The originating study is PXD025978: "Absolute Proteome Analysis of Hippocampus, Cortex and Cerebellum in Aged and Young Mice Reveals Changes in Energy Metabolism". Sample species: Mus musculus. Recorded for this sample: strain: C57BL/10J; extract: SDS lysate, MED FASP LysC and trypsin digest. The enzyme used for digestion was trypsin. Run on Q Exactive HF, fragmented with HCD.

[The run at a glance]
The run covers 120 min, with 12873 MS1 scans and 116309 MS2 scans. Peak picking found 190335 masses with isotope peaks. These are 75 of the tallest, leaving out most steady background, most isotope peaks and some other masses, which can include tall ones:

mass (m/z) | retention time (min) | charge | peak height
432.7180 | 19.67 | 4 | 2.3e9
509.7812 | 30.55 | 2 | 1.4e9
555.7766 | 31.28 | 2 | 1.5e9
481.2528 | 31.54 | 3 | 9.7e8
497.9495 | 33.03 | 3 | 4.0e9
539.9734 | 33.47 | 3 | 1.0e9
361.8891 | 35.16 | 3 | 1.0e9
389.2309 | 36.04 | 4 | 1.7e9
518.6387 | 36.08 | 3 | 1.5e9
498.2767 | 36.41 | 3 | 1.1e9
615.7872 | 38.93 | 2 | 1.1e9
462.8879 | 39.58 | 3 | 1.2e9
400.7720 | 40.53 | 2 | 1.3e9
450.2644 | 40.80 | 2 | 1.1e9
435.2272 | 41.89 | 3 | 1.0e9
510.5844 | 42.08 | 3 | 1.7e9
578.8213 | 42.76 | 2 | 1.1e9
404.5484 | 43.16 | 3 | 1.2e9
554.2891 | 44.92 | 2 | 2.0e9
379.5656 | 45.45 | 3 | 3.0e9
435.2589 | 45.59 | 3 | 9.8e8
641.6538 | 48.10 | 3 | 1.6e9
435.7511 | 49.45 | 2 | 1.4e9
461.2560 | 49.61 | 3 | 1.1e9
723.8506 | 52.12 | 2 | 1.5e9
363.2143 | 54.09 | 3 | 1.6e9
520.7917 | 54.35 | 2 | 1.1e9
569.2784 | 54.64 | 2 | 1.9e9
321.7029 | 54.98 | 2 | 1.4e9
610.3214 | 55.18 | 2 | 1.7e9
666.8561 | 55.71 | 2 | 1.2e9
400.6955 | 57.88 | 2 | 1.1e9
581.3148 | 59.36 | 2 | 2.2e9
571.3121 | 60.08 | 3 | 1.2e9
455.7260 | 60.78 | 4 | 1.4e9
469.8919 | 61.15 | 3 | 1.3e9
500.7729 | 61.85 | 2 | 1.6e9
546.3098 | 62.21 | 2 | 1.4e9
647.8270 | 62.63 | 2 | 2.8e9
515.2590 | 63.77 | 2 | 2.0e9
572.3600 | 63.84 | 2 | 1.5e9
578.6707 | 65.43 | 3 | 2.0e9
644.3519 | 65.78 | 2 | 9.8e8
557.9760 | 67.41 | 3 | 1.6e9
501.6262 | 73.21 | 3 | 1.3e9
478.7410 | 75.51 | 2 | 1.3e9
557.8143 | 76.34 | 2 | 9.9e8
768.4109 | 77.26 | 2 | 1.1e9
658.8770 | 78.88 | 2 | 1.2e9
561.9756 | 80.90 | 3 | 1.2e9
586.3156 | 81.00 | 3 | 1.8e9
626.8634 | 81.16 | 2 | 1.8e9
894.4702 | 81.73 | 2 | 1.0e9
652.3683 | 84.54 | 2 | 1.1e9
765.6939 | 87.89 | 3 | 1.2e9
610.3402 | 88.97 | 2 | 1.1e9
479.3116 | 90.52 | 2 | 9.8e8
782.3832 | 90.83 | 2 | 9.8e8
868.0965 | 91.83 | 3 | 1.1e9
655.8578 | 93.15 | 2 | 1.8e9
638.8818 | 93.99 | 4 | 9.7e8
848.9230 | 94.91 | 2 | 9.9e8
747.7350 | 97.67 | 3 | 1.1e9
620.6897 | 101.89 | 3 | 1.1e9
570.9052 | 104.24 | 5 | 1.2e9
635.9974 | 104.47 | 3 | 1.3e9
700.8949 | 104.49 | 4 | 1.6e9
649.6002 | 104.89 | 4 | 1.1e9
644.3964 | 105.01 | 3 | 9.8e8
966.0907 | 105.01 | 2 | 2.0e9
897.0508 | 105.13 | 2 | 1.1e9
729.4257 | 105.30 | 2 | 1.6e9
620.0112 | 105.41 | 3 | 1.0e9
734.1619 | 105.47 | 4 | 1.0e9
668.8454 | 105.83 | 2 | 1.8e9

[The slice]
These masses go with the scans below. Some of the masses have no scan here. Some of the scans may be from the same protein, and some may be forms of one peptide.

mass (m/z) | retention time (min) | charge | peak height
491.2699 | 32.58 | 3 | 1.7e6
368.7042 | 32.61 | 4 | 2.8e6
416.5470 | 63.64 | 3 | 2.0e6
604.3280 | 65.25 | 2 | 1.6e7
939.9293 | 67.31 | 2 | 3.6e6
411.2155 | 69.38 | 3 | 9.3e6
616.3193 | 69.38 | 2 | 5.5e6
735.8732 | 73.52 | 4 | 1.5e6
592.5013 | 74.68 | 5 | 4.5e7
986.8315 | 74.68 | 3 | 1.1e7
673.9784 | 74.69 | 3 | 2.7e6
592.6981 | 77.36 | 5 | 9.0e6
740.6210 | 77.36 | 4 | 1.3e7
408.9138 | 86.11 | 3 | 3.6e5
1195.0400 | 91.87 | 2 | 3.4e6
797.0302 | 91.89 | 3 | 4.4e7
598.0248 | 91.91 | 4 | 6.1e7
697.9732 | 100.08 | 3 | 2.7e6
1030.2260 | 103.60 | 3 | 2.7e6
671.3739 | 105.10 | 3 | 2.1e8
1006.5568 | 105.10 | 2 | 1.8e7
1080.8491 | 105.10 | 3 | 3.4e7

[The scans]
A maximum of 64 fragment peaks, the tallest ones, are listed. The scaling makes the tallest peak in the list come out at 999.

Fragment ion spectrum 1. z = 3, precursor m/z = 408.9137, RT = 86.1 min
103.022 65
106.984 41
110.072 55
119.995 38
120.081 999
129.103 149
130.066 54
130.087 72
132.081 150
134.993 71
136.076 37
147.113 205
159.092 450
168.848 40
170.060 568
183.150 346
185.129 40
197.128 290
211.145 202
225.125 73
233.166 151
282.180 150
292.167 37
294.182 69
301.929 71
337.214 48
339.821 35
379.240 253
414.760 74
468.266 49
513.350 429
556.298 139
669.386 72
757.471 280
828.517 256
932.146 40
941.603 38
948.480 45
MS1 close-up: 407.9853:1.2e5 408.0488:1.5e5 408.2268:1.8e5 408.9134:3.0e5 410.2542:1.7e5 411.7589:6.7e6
What each peak is: 147.113 (y(1) +K); 513.350 (y(4) +PRL); 757.471 (y(6) +PF); 379.240 (y(6)++); 828.517 (y(7) +A); 414.760 (y(7)++); 941.603 (y(8) +I); 468.266 (b(4)); 129.103 (y(1)-H2O); 130.087 (y(1)-NH3); 183.150 (internal PI-CO); 185.129 (internal IA); 211.145 (internal PI); 282.180 (internal PIA); 120.081 (immonium F); 159.092 (immonium W)
Peptide candidates:
- WPIAPFPRLK | confident

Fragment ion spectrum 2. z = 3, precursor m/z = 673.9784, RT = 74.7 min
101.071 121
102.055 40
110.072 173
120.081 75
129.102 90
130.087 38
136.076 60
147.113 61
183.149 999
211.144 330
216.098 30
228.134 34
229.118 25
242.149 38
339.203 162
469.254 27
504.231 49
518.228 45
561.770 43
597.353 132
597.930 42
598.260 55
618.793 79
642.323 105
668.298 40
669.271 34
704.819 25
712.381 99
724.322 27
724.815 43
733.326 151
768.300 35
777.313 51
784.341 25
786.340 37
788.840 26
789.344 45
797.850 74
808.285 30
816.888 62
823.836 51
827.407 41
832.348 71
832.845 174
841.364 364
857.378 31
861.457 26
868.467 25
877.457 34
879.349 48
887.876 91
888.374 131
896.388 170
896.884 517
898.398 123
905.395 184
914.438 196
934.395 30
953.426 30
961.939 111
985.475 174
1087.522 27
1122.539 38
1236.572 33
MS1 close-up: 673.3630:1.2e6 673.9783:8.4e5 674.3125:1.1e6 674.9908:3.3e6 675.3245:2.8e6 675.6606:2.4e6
What each peak is: 147.113 (y(1) +K); 597.353 (y(4) +FFR); 712.381 (y(5) +D); 827.407 (y(6) +D); 914.438 (y(7) +S); 985.475 (y(8) +A); 1122.539 (y(9) +H); 561.770 (y(9)++); 1236.572 (y(10) +N); 618.793 (y(10)++); 704.819 (y(12)++ +GD); 733.326 (y(13)++ +G); 797.850 (y(14)++ +E); 841.364 (y(15)++ +S); 905.395 (y(16)++ +Q); 961.939 (y(17)++ +I); 211.144 (b(2) +PI); 339.203 (b(3) +Q); 784.341 (b(8)); 898.398 (b(9) +N); 518.228 (b(10)++ +H); 129.102 (y(1)-H2O); 130.087 (y(1)-NH3); 724.322 (y(13)-H2O++); 724.815 (y(13)-NH3++); 788.840 (y(14)-H2O++); 789.344 (y(14)-NH3++); 832.845 (y(15)-NH3++); 896.388 (y(16)-H2O++); 896.884 (y(16)-NH3++); 953.426 (y(17)-NH3++); 777.313 (b(15)-NH3++); 183.149 (a(2)); 668.298 (p-NH3+++); 216.098 (internal QS); 242.149 (internal IQ); 101.071 (immonium Q); 102.055 (immonium E); 110.072 (immonium H); 120.081 (immonium F)
Peptide candidates:
- PIQSEGGDNHASDDFFRK | confident

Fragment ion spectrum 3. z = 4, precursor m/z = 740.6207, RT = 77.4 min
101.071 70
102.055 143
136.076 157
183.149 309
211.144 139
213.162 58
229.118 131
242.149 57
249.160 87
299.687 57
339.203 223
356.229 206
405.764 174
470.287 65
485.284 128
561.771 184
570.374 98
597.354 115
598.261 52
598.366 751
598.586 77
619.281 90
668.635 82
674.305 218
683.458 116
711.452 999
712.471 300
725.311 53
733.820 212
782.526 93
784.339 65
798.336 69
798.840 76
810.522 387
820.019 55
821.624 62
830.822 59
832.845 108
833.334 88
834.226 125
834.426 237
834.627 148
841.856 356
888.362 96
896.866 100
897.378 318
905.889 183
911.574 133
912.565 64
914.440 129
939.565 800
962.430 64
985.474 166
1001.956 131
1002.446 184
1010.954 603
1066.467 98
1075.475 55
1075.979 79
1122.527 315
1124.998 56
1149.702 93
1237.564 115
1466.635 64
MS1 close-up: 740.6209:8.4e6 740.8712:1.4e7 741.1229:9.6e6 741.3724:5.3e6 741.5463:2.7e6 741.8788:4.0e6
Against scan 2, the neutral mass is about 939.54 Da heavier. Shared peaks include scan 2's y(4), y(7), y(8), y(9) and y(9)++.
What each peak is: 597.354 (y(4)); 914.440 (y(7) +SDD); 985.474 (y(8) +A); 1122.527 (y(9) +H); 561.771 (y(9)++); 1237.564 (y(10) +N[Deamidated]); 619.281 (y(10)++); 1466.635 (y(13) +GGD); 733.820 (y(13)++); 798.336 (y(14)++ +E); 841.856 (y(15)++ +S); 905.889 (y(16)++ +Q); 962.430 (y(17)++ +I); 1010.954 (y(18)++ +P); 674.305 (y(18)+++); 1075.475 (y(19)++ +E); 1124.998 (y(20)++ +V); 485.284 (b(5)); 598.366 (b(6) +I); 299.687 (b(6)++); 711.452 (b(7) +I); 356.229 (b(7)++); 810.522 (b(8) +V); 405.764 (b(8)++); 939.565 (b(9) +E); 470.287 (b(9)++); 1149.702 (b(11) +PI); 725.311 (y(13)-NH3++); 832.845 (y(15)-H2O++); 833.334 (y(15)-NH3++); 897.378 (y(16)-NH3++); 1001.956 (y(18)-H2O++); 1002.446 (y(18)-NH3++); 1066.467 (y(19)-H2O++); 570.374 (a(6)); 683.458 (a(7)); 782.526 (a(8)); 911.574 (a(9)); 183.149 (internal PI-CO); 211.144 (internal PI); 213.162 (internal IV); 229.118 (internal VE); 242.149 (internal IQ); 339.203 (internal PIQ); 101.071 (immonium Q); 102.055 (immonium E); 798.840 (y(14)++ M+1); 1075.979 (y(19)++ M+1)
Peptide candidates:
- RTVAGIIVEPIQSEGGDN[Deamidated]HASDDFFRK | confident

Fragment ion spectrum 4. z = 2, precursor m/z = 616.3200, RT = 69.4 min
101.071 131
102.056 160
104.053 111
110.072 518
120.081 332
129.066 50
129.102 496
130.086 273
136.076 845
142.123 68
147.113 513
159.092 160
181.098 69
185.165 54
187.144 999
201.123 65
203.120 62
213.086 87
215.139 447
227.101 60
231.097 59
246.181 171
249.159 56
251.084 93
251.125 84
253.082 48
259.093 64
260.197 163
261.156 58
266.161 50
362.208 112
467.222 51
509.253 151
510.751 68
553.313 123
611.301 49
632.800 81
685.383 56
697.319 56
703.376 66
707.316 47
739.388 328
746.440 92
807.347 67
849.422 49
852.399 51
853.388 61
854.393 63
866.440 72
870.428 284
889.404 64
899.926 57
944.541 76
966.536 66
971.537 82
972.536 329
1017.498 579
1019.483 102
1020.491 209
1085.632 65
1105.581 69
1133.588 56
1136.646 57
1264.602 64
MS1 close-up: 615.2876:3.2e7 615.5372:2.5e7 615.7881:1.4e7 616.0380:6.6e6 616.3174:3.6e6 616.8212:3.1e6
What each peak is: 147.113 (y(1) +K); 553.313 (y(4) +YRS); 739.388 (y(5) +W); 870.428 (y(6) +M); 1017.498 (y(7) +F); 509.253 (y(7)++); 215.139 (b(2) +TI); 362.208 (b(3) +F); 129.102 (y(1)-H2O); 130.086 (y(1)-NH3); 187.144 (a(2)); 104.053 (immonium M); 120.081 (immonium F); 136.076 (immonium Y); 159.092 (immonium W)
Peptide candidates:
- TIFMWYRSK | confident

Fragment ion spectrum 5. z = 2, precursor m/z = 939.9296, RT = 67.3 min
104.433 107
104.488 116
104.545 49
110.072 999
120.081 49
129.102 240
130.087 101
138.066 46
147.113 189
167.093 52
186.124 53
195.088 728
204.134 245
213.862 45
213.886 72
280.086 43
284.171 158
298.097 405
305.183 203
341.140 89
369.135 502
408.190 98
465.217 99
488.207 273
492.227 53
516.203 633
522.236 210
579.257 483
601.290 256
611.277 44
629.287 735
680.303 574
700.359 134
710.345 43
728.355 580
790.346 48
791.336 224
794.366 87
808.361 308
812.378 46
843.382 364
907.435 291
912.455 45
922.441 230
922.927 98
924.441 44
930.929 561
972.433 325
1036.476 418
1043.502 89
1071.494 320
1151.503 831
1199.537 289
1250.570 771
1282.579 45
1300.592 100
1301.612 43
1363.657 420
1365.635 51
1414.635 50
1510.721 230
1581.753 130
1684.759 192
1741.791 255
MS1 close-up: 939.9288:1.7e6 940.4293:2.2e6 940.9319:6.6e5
What each peak is: 147.113 (y(1) +K); 204.134 (y(2) +G); 305.183 (y(3) +T); 408.190 (y(4) +C); 465.217 (y(5) +G); 522.236 (y(6) +G); 579.257 (y(7) +G); 680.303 (y(8) +T); 808.361 (y(9) +Q); 907.435 (y(10) +V); 1036.476 (y(11) +E); 1151.503 (y(12) +D); 1250.570 (y(13) +V); 1363.657 (y(14) +L); 1510.721 (y(15) +F); 1581.753 (y(16) +A); 1684.759 (y(17) +C); 1741.791 (y(18) +G); 195.088 (b(2) +HG); 298.097 (b(3) +C); 369.135 (b(4) +A); 516.203 (b(5) +F); 629.287 (b(6) +L); 728.355 (b(7) +V); 843.382 (b(8) +D); 972.433 (b(9) +E); 1071.494 (b(10) +V); 1199.537 (b(11) +Q); 1300.592 (b(12) +T); 1414.635 (b(14) +GG); 129.102 (y(1)-H2O); 130.087 (y(1)-NH3); 186.124 (y(2)-H2O); 790.346 (y(9)-H2O); 791.336 (y(9)-NH3); 280.086 (b(3)-H2O); 611.277 (b(6)-H2O); 710.345 (b(7)-H2O); 1282.579 (b(12)-H2O); 167.093 (a(2)); 341.140 (a(4)); 488.207 (a(5)); 601.290 (a(6)); 700.359 (a(7)); 1043.502 (a(10)); 930.929 (p-H2O++); 110.072 (immonium H); 120.081 (immonium F)
Peptide candidates:
- HGCAFLVDEVQTGGGCTGK | confident

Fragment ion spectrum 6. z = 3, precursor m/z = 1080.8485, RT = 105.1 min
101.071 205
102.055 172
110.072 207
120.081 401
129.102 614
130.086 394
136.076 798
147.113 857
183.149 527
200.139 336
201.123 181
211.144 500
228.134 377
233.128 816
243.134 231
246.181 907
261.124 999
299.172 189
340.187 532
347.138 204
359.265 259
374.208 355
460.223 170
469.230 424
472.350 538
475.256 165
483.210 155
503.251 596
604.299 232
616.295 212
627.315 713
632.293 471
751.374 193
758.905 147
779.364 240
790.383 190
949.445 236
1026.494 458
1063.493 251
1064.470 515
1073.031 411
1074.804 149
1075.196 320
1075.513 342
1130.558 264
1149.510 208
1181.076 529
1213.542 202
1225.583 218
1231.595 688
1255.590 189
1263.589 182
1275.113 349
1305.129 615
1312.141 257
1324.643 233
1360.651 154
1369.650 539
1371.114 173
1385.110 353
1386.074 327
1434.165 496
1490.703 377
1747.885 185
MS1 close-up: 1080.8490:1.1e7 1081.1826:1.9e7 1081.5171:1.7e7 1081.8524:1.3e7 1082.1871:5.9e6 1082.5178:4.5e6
What each peak is: 147.113 (y(1) +K); 246.181 (y(2) +V); 359.265 (y(3) +I); 472.350 (y(4) +L); 758.905 (y(13)++); 1073.031 (y(18)++); 1130.558 (y(19)++ +D); 1181.076 (y(20)++ +T); 1231.595 (y(21)++ +T); 1305.129 (y(22)++ +F); 1369.650 (y(23)++ +E); 1434.165 (y(24)++ +E); 1490.703 (y(25)++ +L); 1026.494 (y(26)+++ +P); 261.124 (b(2) +YP); 374.208 (b(3) +L); 503.251 (b(4) +E); 632.293 (b(5) +E); 779.364 (b(6) +F); 1213.542 (b(20)++); 1385.110 (b(23)++ +VED); 129.102 (y(1)-H2O); 130.086 (y(1)-NH3); 1360.651 (y(23)-H2O++); 233.128 (a(2)); 475.256 (a(4)); 604.299 (a(5)); 183.149 (internal PL-CO); 211.144 (internal PL); 243.134 (internal LE); 340.187 (internal PLE); 469.230 (internal PLEE); 616.295 (internal PLEEF); 101.071 (immonium Q); 102.055 (immonium E); 120.081 (immonium F); 136.076 (immonium Y)
Peptide candidates:
- YPLEEFTTDNQQEEARCLEEVEDLIVK | probable

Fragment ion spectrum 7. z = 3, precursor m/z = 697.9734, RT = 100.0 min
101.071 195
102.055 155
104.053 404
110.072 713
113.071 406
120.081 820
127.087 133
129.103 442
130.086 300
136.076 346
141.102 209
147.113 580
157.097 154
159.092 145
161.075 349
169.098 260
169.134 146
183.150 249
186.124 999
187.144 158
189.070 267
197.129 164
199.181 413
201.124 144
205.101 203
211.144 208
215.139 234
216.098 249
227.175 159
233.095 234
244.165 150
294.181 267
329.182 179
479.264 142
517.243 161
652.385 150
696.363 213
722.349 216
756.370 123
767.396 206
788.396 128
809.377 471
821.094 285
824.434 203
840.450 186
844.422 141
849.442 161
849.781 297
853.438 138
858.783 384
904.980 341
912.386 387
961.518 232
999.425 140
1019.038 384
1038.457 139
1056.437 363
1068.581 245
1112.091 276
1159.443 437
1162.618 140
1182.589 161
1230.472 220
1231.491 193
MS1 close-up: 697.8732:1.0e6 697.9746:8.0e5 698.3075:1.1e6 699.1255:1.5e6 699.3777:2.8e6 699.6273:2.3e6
What each peak is: 147.113 (y(1) +K); 294.181 (y(2) +F); 479.264 (y(4) +NA); 722.349 (y(6) +NE); 809.377 (y(7) +S); 912.386 (y(8) +C); 999.425 (y(9) +S); 1056.437 (y(10) +G); 1159.443 (y(11) +C); 1230.472 (y(12) +A); 189.070 (b(2) +GM); 517.243 (b(5) +SQL); 129.103 (y(1)-H2O); 130.086 (y(1)-NH3); 844.422 (b(8)-H2O); 161.075 (a(2)); 329.182 (internal SQL); 101.071 (immonium Q); 102.055 (immonium E); 104.053 (immonium M); 120.081 (immonium F)
Peptide candidates:
- GMSQLITMACGSCSNENAFK | confident

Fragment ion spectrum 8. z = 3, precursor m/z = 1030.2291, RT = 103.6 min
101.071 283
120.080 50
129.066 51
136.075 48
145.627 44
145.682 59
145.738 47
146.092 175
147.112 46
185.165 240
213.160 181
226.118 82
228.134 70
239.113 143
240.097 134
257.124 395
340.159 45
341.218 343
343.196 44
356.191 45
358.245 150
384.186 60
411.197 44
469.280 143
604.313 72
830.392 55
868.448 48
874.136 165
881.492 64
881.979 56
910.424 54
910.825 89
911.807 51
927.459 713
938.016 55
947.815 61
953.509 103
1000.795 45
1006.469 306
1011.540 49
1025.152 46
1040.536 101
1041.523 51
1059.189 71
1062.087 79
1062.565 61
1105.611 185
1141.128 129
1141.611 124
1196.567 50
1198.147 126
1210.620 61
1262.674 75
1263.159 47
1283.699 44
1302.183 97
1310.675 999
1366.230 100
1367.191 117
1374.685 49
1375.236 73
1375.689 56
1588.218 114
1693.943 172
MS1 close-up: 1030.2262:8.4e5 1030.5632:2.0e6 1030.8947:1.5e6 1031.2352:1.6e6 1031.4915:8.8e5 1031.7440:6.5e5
What each peak is: 147.112 (y(1) +K); 343.196 (y(3) +VD[Dehydrated]); 604.313 (y(5) +NF); 830.392 (y(7) +PE); 927.459 (y(8) +P); 1040.536 (y(9) +L); 881.492 (y(16)++); 938.016 (y(17)++ +I); 1062.087 (y(19)++ +TF); 1105.611 (y(20)++ +S); 1141.128 (y(21)++ +A); 1198.147 (y(22)++ +N); 1310.675 (y(24)++ +PQ); 213.160 (b(2) +LV); 341.218 (b(3) +Q); 469.280 (b(4) +Q); 226.118 (y(2)-H2O); 910.424 (y(8)-NH3); 1302.183 (y(24)-NH3++); 1366.230 (y(25)-NH3++); 185.165 (a(2)); 228.134 (internal VQ); 257.124 (internal QQ); 356.191 (internal VQQ); 411.197 (internal PQNA); 101.071 (immonium Q); 120.080 (immonium F)
Peptide candidates:
- LVQQPQNASTFINRPALGILPPENFVD[Dehydrated]K | probable

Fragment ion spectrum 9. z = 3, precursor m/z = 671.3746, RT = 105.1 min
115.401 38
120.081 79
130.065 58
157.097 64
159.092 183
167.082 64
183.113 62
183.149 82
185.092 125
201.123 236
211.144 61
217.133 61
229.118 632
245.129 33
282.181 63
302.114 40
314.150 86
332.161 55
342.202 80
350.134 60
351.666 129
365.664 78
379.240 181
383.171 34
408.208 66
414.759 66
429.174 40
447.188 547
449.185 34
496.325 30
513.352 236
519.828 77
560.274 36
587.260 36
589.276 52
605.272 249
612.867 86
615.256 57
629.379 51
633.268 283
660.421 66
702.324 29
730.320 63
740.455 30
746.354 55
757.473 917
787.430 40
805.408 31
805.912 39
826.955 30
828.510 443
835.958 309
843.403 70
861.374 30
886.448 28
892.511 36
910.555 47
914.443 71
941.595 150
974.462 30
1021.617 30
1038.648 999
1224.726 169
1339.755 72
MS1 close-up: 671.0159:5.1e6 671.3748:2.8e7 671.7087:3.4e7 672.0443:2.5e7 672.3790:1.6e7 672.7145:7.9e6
Relative to scan 1, this peptide measures about 787.38 Da heavier. The peaks in common include scan 1's y(4), y(6), y(6)++, y(7), y(7)++ and y(8).
What each peak is: 513.352 (y(4)); 660.421 (y(5) +F); 757.473 (y(6) +P); 379.240 (y(6)++); 828.510 (y(7) +A); 414.759 (y(7)++); 941.595 (y(8) +I); 1038.648 (y(9) +P); 519.828 (y(9)++); 1224.726 (y(10) +W); 612.867 (y(10)++); 1339.755 (y(11) +D); 787.430 (y(13)++ +SF); 835.958 (y(14)++ +P); 229.118 (b(2) +ID); 342.202 (b(3) +I); 974.462 (b(8)); 496.325 (y(4)-NH3); 1021.617 (y(9)-NH3); 826.955 (y(14)-H2O++); 201.123 (a(2)); 157.097 (internal PS-CO); 167.082 (internal PS-H2O); 183.149 (internal IP-CO); 185.092 (internal PS); 211.144 (internal IP); 217.133 (internal PF-CO); 245.129 (internal PF); 282.181 (internal PIA); 302.114 (internal DW); 314.150 (internal PSF-H2O); 332.161 (internal PSF); 350.134 (internal SFD); 447.188 (internal PSFD); 449.185 (internal FDW); 633.268 (internal PSFDW); 730.320 (internal PSFDWP); 120.081 (immonium F); 159.092 (immonium W)
Peptide candidates:
- IDIPSFDWPIAPFPRLK | confident

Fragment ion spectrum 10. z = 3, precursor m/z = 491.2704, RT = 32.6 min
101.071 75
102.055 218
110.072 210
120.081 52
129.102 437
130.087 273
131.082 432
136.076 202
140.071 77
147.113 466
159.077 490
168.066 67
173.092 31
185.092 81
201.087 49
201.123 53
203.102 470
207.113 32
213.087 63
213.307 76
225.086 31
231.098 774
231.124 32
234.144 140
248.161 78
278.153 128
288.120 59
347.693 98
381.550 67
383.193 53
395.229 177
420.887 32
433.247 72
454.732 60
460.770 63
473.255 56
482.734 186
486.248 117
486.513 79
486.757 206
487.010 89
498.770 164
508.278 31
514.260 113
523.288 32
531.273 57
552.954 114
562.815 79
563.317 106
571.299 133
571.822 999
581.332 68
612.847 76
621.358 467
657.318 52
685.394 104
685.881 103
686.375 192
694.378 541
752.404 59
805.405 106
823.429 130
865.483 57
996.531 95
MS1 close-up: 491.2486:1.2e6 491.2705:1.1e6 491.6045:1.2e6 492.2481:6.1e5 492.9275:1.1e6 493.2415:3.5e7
What each peak is: 147.113 (y(1) +K); 278.153 (y(2) +M); 523.288 (y(9)++); 571.822 (y(10)++ +P); 381.550 (y(10)+++); 621.358 (y(11)++ +V); 685.881 (y(12)++ +E); 231.098 (b(2) +TE); 129.102 (y(1)-H2O); 130.087 (y(1)-NH3); 562.815 (y(10)-H2O++); 563.317 (y(10)-NH3++); 612.847 (y(11)-NH3++); 213.087 (b(2)-H2O); 203.102 (a(2)); 383.193 (internal EVPG); 102.055 (immonium E)
Peptide candidates:
- TEVPGPRSKELMK | confident

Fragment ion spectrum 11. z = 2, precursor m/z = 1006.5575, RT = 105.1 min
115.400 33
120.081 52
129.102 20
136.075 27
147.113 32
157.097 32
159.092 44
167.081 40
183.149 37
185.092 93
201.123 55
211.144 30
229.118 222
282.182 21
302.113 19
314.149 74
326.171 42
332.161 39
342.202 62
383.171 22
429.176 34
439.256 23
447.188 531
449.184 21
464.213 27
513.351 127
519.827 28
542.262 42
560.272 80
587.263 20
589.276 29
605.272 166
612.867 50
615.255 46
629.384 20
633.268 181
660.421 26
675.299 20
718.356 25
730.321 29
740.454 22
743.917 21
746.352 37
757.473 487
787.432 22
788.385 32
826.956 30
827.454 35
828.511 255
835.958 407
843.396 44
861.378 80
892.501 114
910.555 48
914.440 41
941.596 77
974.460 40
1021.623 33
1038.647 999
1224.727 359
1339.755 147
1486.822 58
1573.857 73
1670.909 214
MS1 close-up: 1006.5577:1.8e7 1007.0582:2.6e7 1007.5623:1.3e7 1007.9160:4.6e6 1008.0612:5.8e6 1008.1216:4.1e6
Same neutral mass as scan 9, at another charge and at about the same time. Shared peaks include scan 9's y(8), y(9), y(9)++, y(10), y(10)++, y(11), y(13)++ and y(14)++.
What each peak is: 147.113 (y(1) +K); 513.351 (y(4) +PRL); 660.421 (y(5) +F); 757.473 (y(6) +P); 828.511 (y(7) +A); 941.596 (y(8) +I); 1038.647 (y(9) +P); 519.827 (y(9)++); 1224.727 (y(10) +W); 612.867 (y(10)++); 1339.755 (y(11) +D); 1486.822 (y(12) +F); 743.917 (y(12)++); 1573.857 (y(13) +S); 787.432 (y(13)++); 1670.909 (y(14) +P); 835.958 (y(14)++); 892.501 (y(15)++ +I); 229.118 (b(2) +ID); 342.202 (b(3) +I); 439.256 (b(4) +P); 788.385 (b(7) +SFD); 974.460 (b(8) +W); 129.102 (y(1)-H2O); 1021.623 (y(9)-NH3); 826.956 (y(14)-H2O++); 201.123 (a(2)); 157.097 (internal PS-CO); 167.081 (internal PS-H2O); 183.149 (internal IP-CO); 185.092 (internal PS); 211.144 (internal IP); 282.182 (internal PIA); 302.113 (internal DW); 314.149 (internal PSF-H2O); 326.171 (internal DIP); 332.161 (internal PSF); 447.188 (internal PSFD); 449.184 (internal FDW); 633.268 (internal PSFDW); 730.321 (internal PSFDWP); 120.081 (immonium F); 159.092 (immonium W); 827.454 (y(14)-H2O++ M+1)
Peptide candidates:
- IDIPSFDWPIAPFPRLK | confident

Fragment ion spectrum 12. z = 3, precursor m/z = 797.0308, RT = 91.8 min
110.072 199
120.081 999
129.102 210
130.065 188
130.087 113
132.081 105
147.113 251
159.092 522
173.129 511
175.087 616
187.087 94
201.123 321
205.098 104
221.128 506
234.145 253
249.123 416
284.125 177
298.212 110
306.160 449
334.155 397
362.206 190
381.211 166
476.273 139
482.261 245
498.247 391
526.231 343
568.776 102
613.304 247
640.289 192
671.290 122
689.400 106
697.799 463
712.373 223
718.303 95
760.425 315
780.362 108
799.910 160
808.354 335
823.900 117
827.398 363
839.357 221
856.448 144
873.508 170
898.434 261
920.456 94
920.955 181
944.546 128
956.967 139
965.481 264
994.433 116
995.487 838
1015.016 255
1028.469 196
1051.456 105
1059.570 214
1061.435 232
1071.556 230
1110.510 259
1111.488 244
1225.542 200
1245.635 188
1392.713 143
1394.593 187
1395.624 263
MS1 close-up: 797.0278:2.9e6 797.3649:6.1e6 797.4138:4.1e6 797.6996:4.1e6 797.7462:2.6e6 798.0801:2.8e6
What each peak is: 147.113 (y(1) +K); 234.145 (y(2) +S); 381.211 (y(3) +F); 482.261 (y(4) +T); 613.304 (y(5) +M); 712.373 (y(6) +V); 827.398 (y(7) +D); 898.434 (y(8) +A); 995.487 (y(9) +P); 498.247 (y(9)++); 1110.510 (y(10) +D); 1225.542 (y(11) +D); 1028.469 (y(18)++); 334.155 (b(2) +FW); 671.290 (b(5) +AHE); 808.354 (b(6) +H); 994.433 (b(7) +W); 1051.456 (b(8) +G); 526.231 (b(8)++); 640.289 (b(10)++ +LD); 1394.593 (b(11) +D); 697.799 (b(11)++); 839.357 (b(14)++ +PAD); 129.102 (y(1)-H2O); 130.087 (y(1)-NH3); 306.160 (a(2)); 780.362 (a(6)); 221.128 (internal TF-CO); 249.123 (internal TF); 284.125 (internal DPA); 110.072 (immonium H); 120.081 (immonium F); 159.092 (immonium W)
Peptide candidates:
- FWAHEHWGLDDPADVMTFSK | confident

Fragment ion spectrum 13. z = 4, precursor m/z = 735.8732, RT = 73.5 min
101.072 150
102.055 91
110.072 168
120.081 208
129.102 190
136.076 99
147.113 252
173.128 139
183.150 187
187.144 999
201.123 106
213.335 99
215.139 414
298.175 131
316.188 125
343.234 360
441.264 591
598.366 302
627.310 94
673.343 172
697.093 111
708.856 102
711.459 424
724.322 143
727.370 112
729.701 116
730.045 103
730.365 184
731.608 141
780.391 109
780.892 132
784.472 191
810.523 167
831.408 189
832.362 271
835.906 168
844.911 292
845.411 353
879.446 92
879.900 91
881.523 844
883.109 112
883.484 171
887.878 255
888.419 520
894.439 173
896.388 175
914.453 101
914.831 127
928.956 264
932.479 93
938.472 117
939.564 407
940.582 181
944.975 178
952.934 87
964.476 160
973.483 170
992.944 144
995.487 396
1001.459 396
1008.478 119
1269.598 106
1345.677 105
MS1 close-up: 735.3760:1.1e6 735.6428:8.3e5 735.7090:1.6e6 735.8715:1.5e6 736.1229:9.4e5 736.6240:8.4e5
What each peak is: 147.113 (y(1) +K); 724.322 (y(13)++); 832.362 (y(15)++ +SE); 896.388 (y(16)++ +Q); 952.934 (y(17)++ +I); 1001.459 (y(18)++ +P); 598.366 (b(6)); 711.459 (b(7) +I); 810.523 (b(8) +V); 939.564 (b(9) +E); 129.102 (y(1)-H2O); 887.878 (y(16)-NH3++); 992.944 (y(18)-NH3++); 731.608 (p-NH3++++); 101.072 (immonium Q); 102.055 (immonium E); 110.072 (immonium H); 120.081 (immonium F)
Peptide candidates:
- RTVAGIIVEPIQSEGGD[Dehydrated]NHASDDFFRK | unlikely
- RTVAGIIVEPIQSEGGDNHASD[Dehydrated]DFFRK | unlikely
- RTVAGIIVEPIQSEGGDNHASDD[Dehydrated]FFRK | unlikely
The site of the modification is ambiguous.

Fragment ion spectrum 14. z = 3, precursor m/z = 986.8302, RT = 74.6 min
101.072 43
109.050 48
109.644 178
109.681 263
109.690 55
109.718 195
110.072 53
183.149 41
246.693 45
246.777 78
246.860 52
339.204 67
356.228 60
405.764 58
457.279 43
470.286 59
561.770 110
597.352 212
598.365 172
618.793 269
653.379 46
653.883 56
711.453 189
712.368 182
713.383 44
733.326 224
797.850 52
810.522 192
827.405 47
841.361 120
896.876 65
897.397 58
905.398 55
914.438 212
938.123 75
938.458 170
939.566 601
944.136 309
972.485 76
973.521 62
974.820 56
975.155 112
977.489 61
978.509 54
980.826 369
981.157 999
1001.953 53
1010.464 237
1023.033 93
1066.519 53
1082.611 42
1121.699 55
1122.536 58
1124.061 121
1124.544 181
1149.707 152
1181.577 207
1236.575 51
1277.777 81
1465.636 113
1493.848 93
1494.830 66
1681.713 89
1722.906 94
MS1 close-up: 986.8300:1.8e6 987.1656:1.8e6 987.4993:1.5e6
Against scan 3, this peptide measures about 0.98 Da lighter. The peaks in common include scan 3's b(8)++, b(9), b(9)++, b(11), y(4), y(7), y(9) and y(9)++. Moved by the same mass, divided by the ion's charge: scan 3's y(10) to 1236.575, y(10)++ to 618.793, y(13) to 1465.636, y(13)++ to 733.326, y(14)++ to 797.850.
What each peak is: 597.352 (y(4)); 712.368 (y(5) +D); 827.405 (y(6) +D); 914.438 (y(7) +S); 1122.536 (y(9) +HA); 561.770 (y(9)++); 1236.575 (y(10) +N); 618.793 (y(10)++); 1465.636 (y(13) +GGD); 733.326 (y(13)++); 797.850 (y(14)++ +E); 1681.713 (y(15) +S); 841.361 (y(15)++); 905.398 (y(16)++ +Q); 1010.464 (y(18)++ +PI); 598.365 (b(6)); 711.453 (b(7) +I); 356.228 (b(7)++); 810.522 (b(8) +V); 405.764 (b(8)++); 939.566 (b(9) +E); 470.286 (b(9)++); 1149.707 (b(11) +PI); 1277.777 (b(12) +Q); 1493.848 (b(14) +SE); 1722.906 (b(17) +GGD); 1023.033 (b(20)++ +NHA); 1124.061 (b(22)++ +SD); 1181.577 (b(23)++ +D); 897.397 (y(7)-NH3); 896.876 (y(16)-NH3++); 1001.953 (y(18)-NH3++); 978.509 (b(19)-H2O++); 1121.699 (a(11)); 980.826 (p-H2O+++); 981.157 (p-NH3+++); 339.204 (internal PIQ); 101.072 (immonium Q); 110.072 (immonium H)
Peptide candidates:
- RTVAGIIVEPIQSEGGDNHASDDFFRK | confident

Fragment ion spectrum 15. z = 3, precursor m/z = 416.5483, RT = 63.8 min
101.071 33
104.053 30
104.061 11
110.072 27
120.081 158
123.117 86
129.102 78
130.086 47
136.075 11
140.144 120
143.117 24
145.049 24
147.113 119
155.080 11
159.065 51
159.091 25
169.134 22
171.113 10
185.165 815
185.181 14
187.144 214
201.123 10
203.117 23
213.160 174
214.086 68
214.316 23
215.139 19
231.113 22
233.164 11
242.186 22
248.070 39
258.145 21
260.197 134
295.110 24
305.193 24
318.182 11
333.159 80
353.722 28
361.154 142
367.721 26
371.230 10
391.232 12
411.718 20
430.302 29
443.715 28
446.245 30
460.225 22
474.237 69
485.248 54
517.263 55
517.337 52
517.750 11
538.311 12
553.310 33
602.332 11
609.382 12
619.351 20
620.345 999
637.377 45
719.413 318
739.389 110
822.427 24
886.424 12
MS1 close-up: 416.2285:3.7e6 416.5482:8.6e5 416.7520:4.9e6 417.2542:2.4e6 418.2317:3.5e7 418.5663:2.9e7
Relative to scan 4, the neutral mass is about 16.00 Da heavier. The peaks in common include that scan's b(2), y(1), y(4) and y(5). Moved by the same mass: scan 4's y(6) to 886.424.
What each peak is: 147.113 (y(1) +K); 553.310 (y(4) +YRS); 739.389 (y(5) +W); 886.424 (y(6) +M[Oxidation]); 443.715 (y(6)++); 215.139 (b(2) +TI); 129.102 (y(1)-H2O); 130.086 (y(1)-NH3); 822.427 (y(6)-CH4SO); 411.718 (y(6)-CH4SO++); 187.144 (a(2)); 104.053 (immonium M); 120.081 (immonium F); 136.075 (immonium Y); 159.091 (immonium W)
Peptide candidates:
- TIFM[Oxidation]WYRSK | confident

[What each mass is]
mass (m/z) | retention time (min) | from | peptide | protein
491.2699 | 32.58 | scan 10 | TEVPGPRSKELMK | Abat
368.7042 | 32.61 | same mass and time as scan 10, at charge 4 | TEVPGPRSKELMK | Abat
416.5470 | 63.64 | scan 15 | TIFM[Oxidation]WYRSK | Abat
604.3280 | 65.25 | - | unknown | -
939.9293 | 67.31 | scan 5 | HGCAFLVDEVQTGGGCTGK | Abat
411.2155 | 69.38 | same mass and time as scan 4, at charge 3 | TIFMWYRSK | Abat
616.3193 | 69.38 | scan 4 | TIFMWYRSK | Abat
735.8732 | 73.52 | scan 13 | RTVAGIIVEPIQSEGGD[Dehydrated]NHASDDFFRK (only a guess) | Abat, if the peptide is right
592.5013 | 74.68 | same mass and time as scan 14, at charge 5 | RTVAGIIVEPIQSEGGDNHASDDFFRK | Abat
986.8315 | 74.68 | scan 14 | RTVAGIIVEPIQSEGGDNHASDDFFRK | Abat
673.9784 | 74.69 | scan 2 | PIQSEGGDNHASDDFFRK | Abat
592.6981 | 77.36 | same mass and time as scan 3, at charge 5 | RTVAGIIVEPIQSEGGDN[Deamidated]HASDDFFRK | Abat
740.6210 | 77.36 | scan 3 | RTVAGIIVEPIQSEGGDN[Deamidated]HASDDFFRK | Abat
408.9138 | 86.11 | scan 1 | WPIAPFPRLK | Abat
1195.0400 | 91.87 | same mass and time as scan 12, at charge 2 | FWAHEHWGLDDPADVMTFSK | Abat
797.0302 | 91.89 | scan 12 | FWAHEHWGLDDPADVMTFSK | Abat
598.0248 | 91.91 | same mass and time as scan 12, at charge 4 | FWAHEHWGLDDPADVMTFSK | Abat
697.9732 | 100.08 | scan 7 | GMSQLITMACGSCSNENAFK | Abat
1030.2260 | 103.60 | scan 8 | LVQQPQNASTFINRPALGILPPENFVD[Dehydrated]K | Abat
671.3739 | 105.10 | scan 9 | IDIPSFDWPIAPFPRLK | Abat
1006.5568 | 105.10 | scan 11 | IDIPSFDWPIAPFPRLK | Abat
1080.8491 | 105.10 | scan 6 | YPLEEFTTDNQQEEARCLEEVEDLIVK | Abat

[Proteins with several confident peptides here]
- Scans 1, 2, 3, 4, 5, 6, 7, 8, 9, 10, 11, 12, 14 and 15: 11 peptides of 4-aminobutyrate aminotransferase, mitochondrial (Abat, P61922). These scans cover residues 48-60, 115-142, 154-182, 236-279, 285-311 and 319-357 of its 500 residues. Scan 13 may belong here too.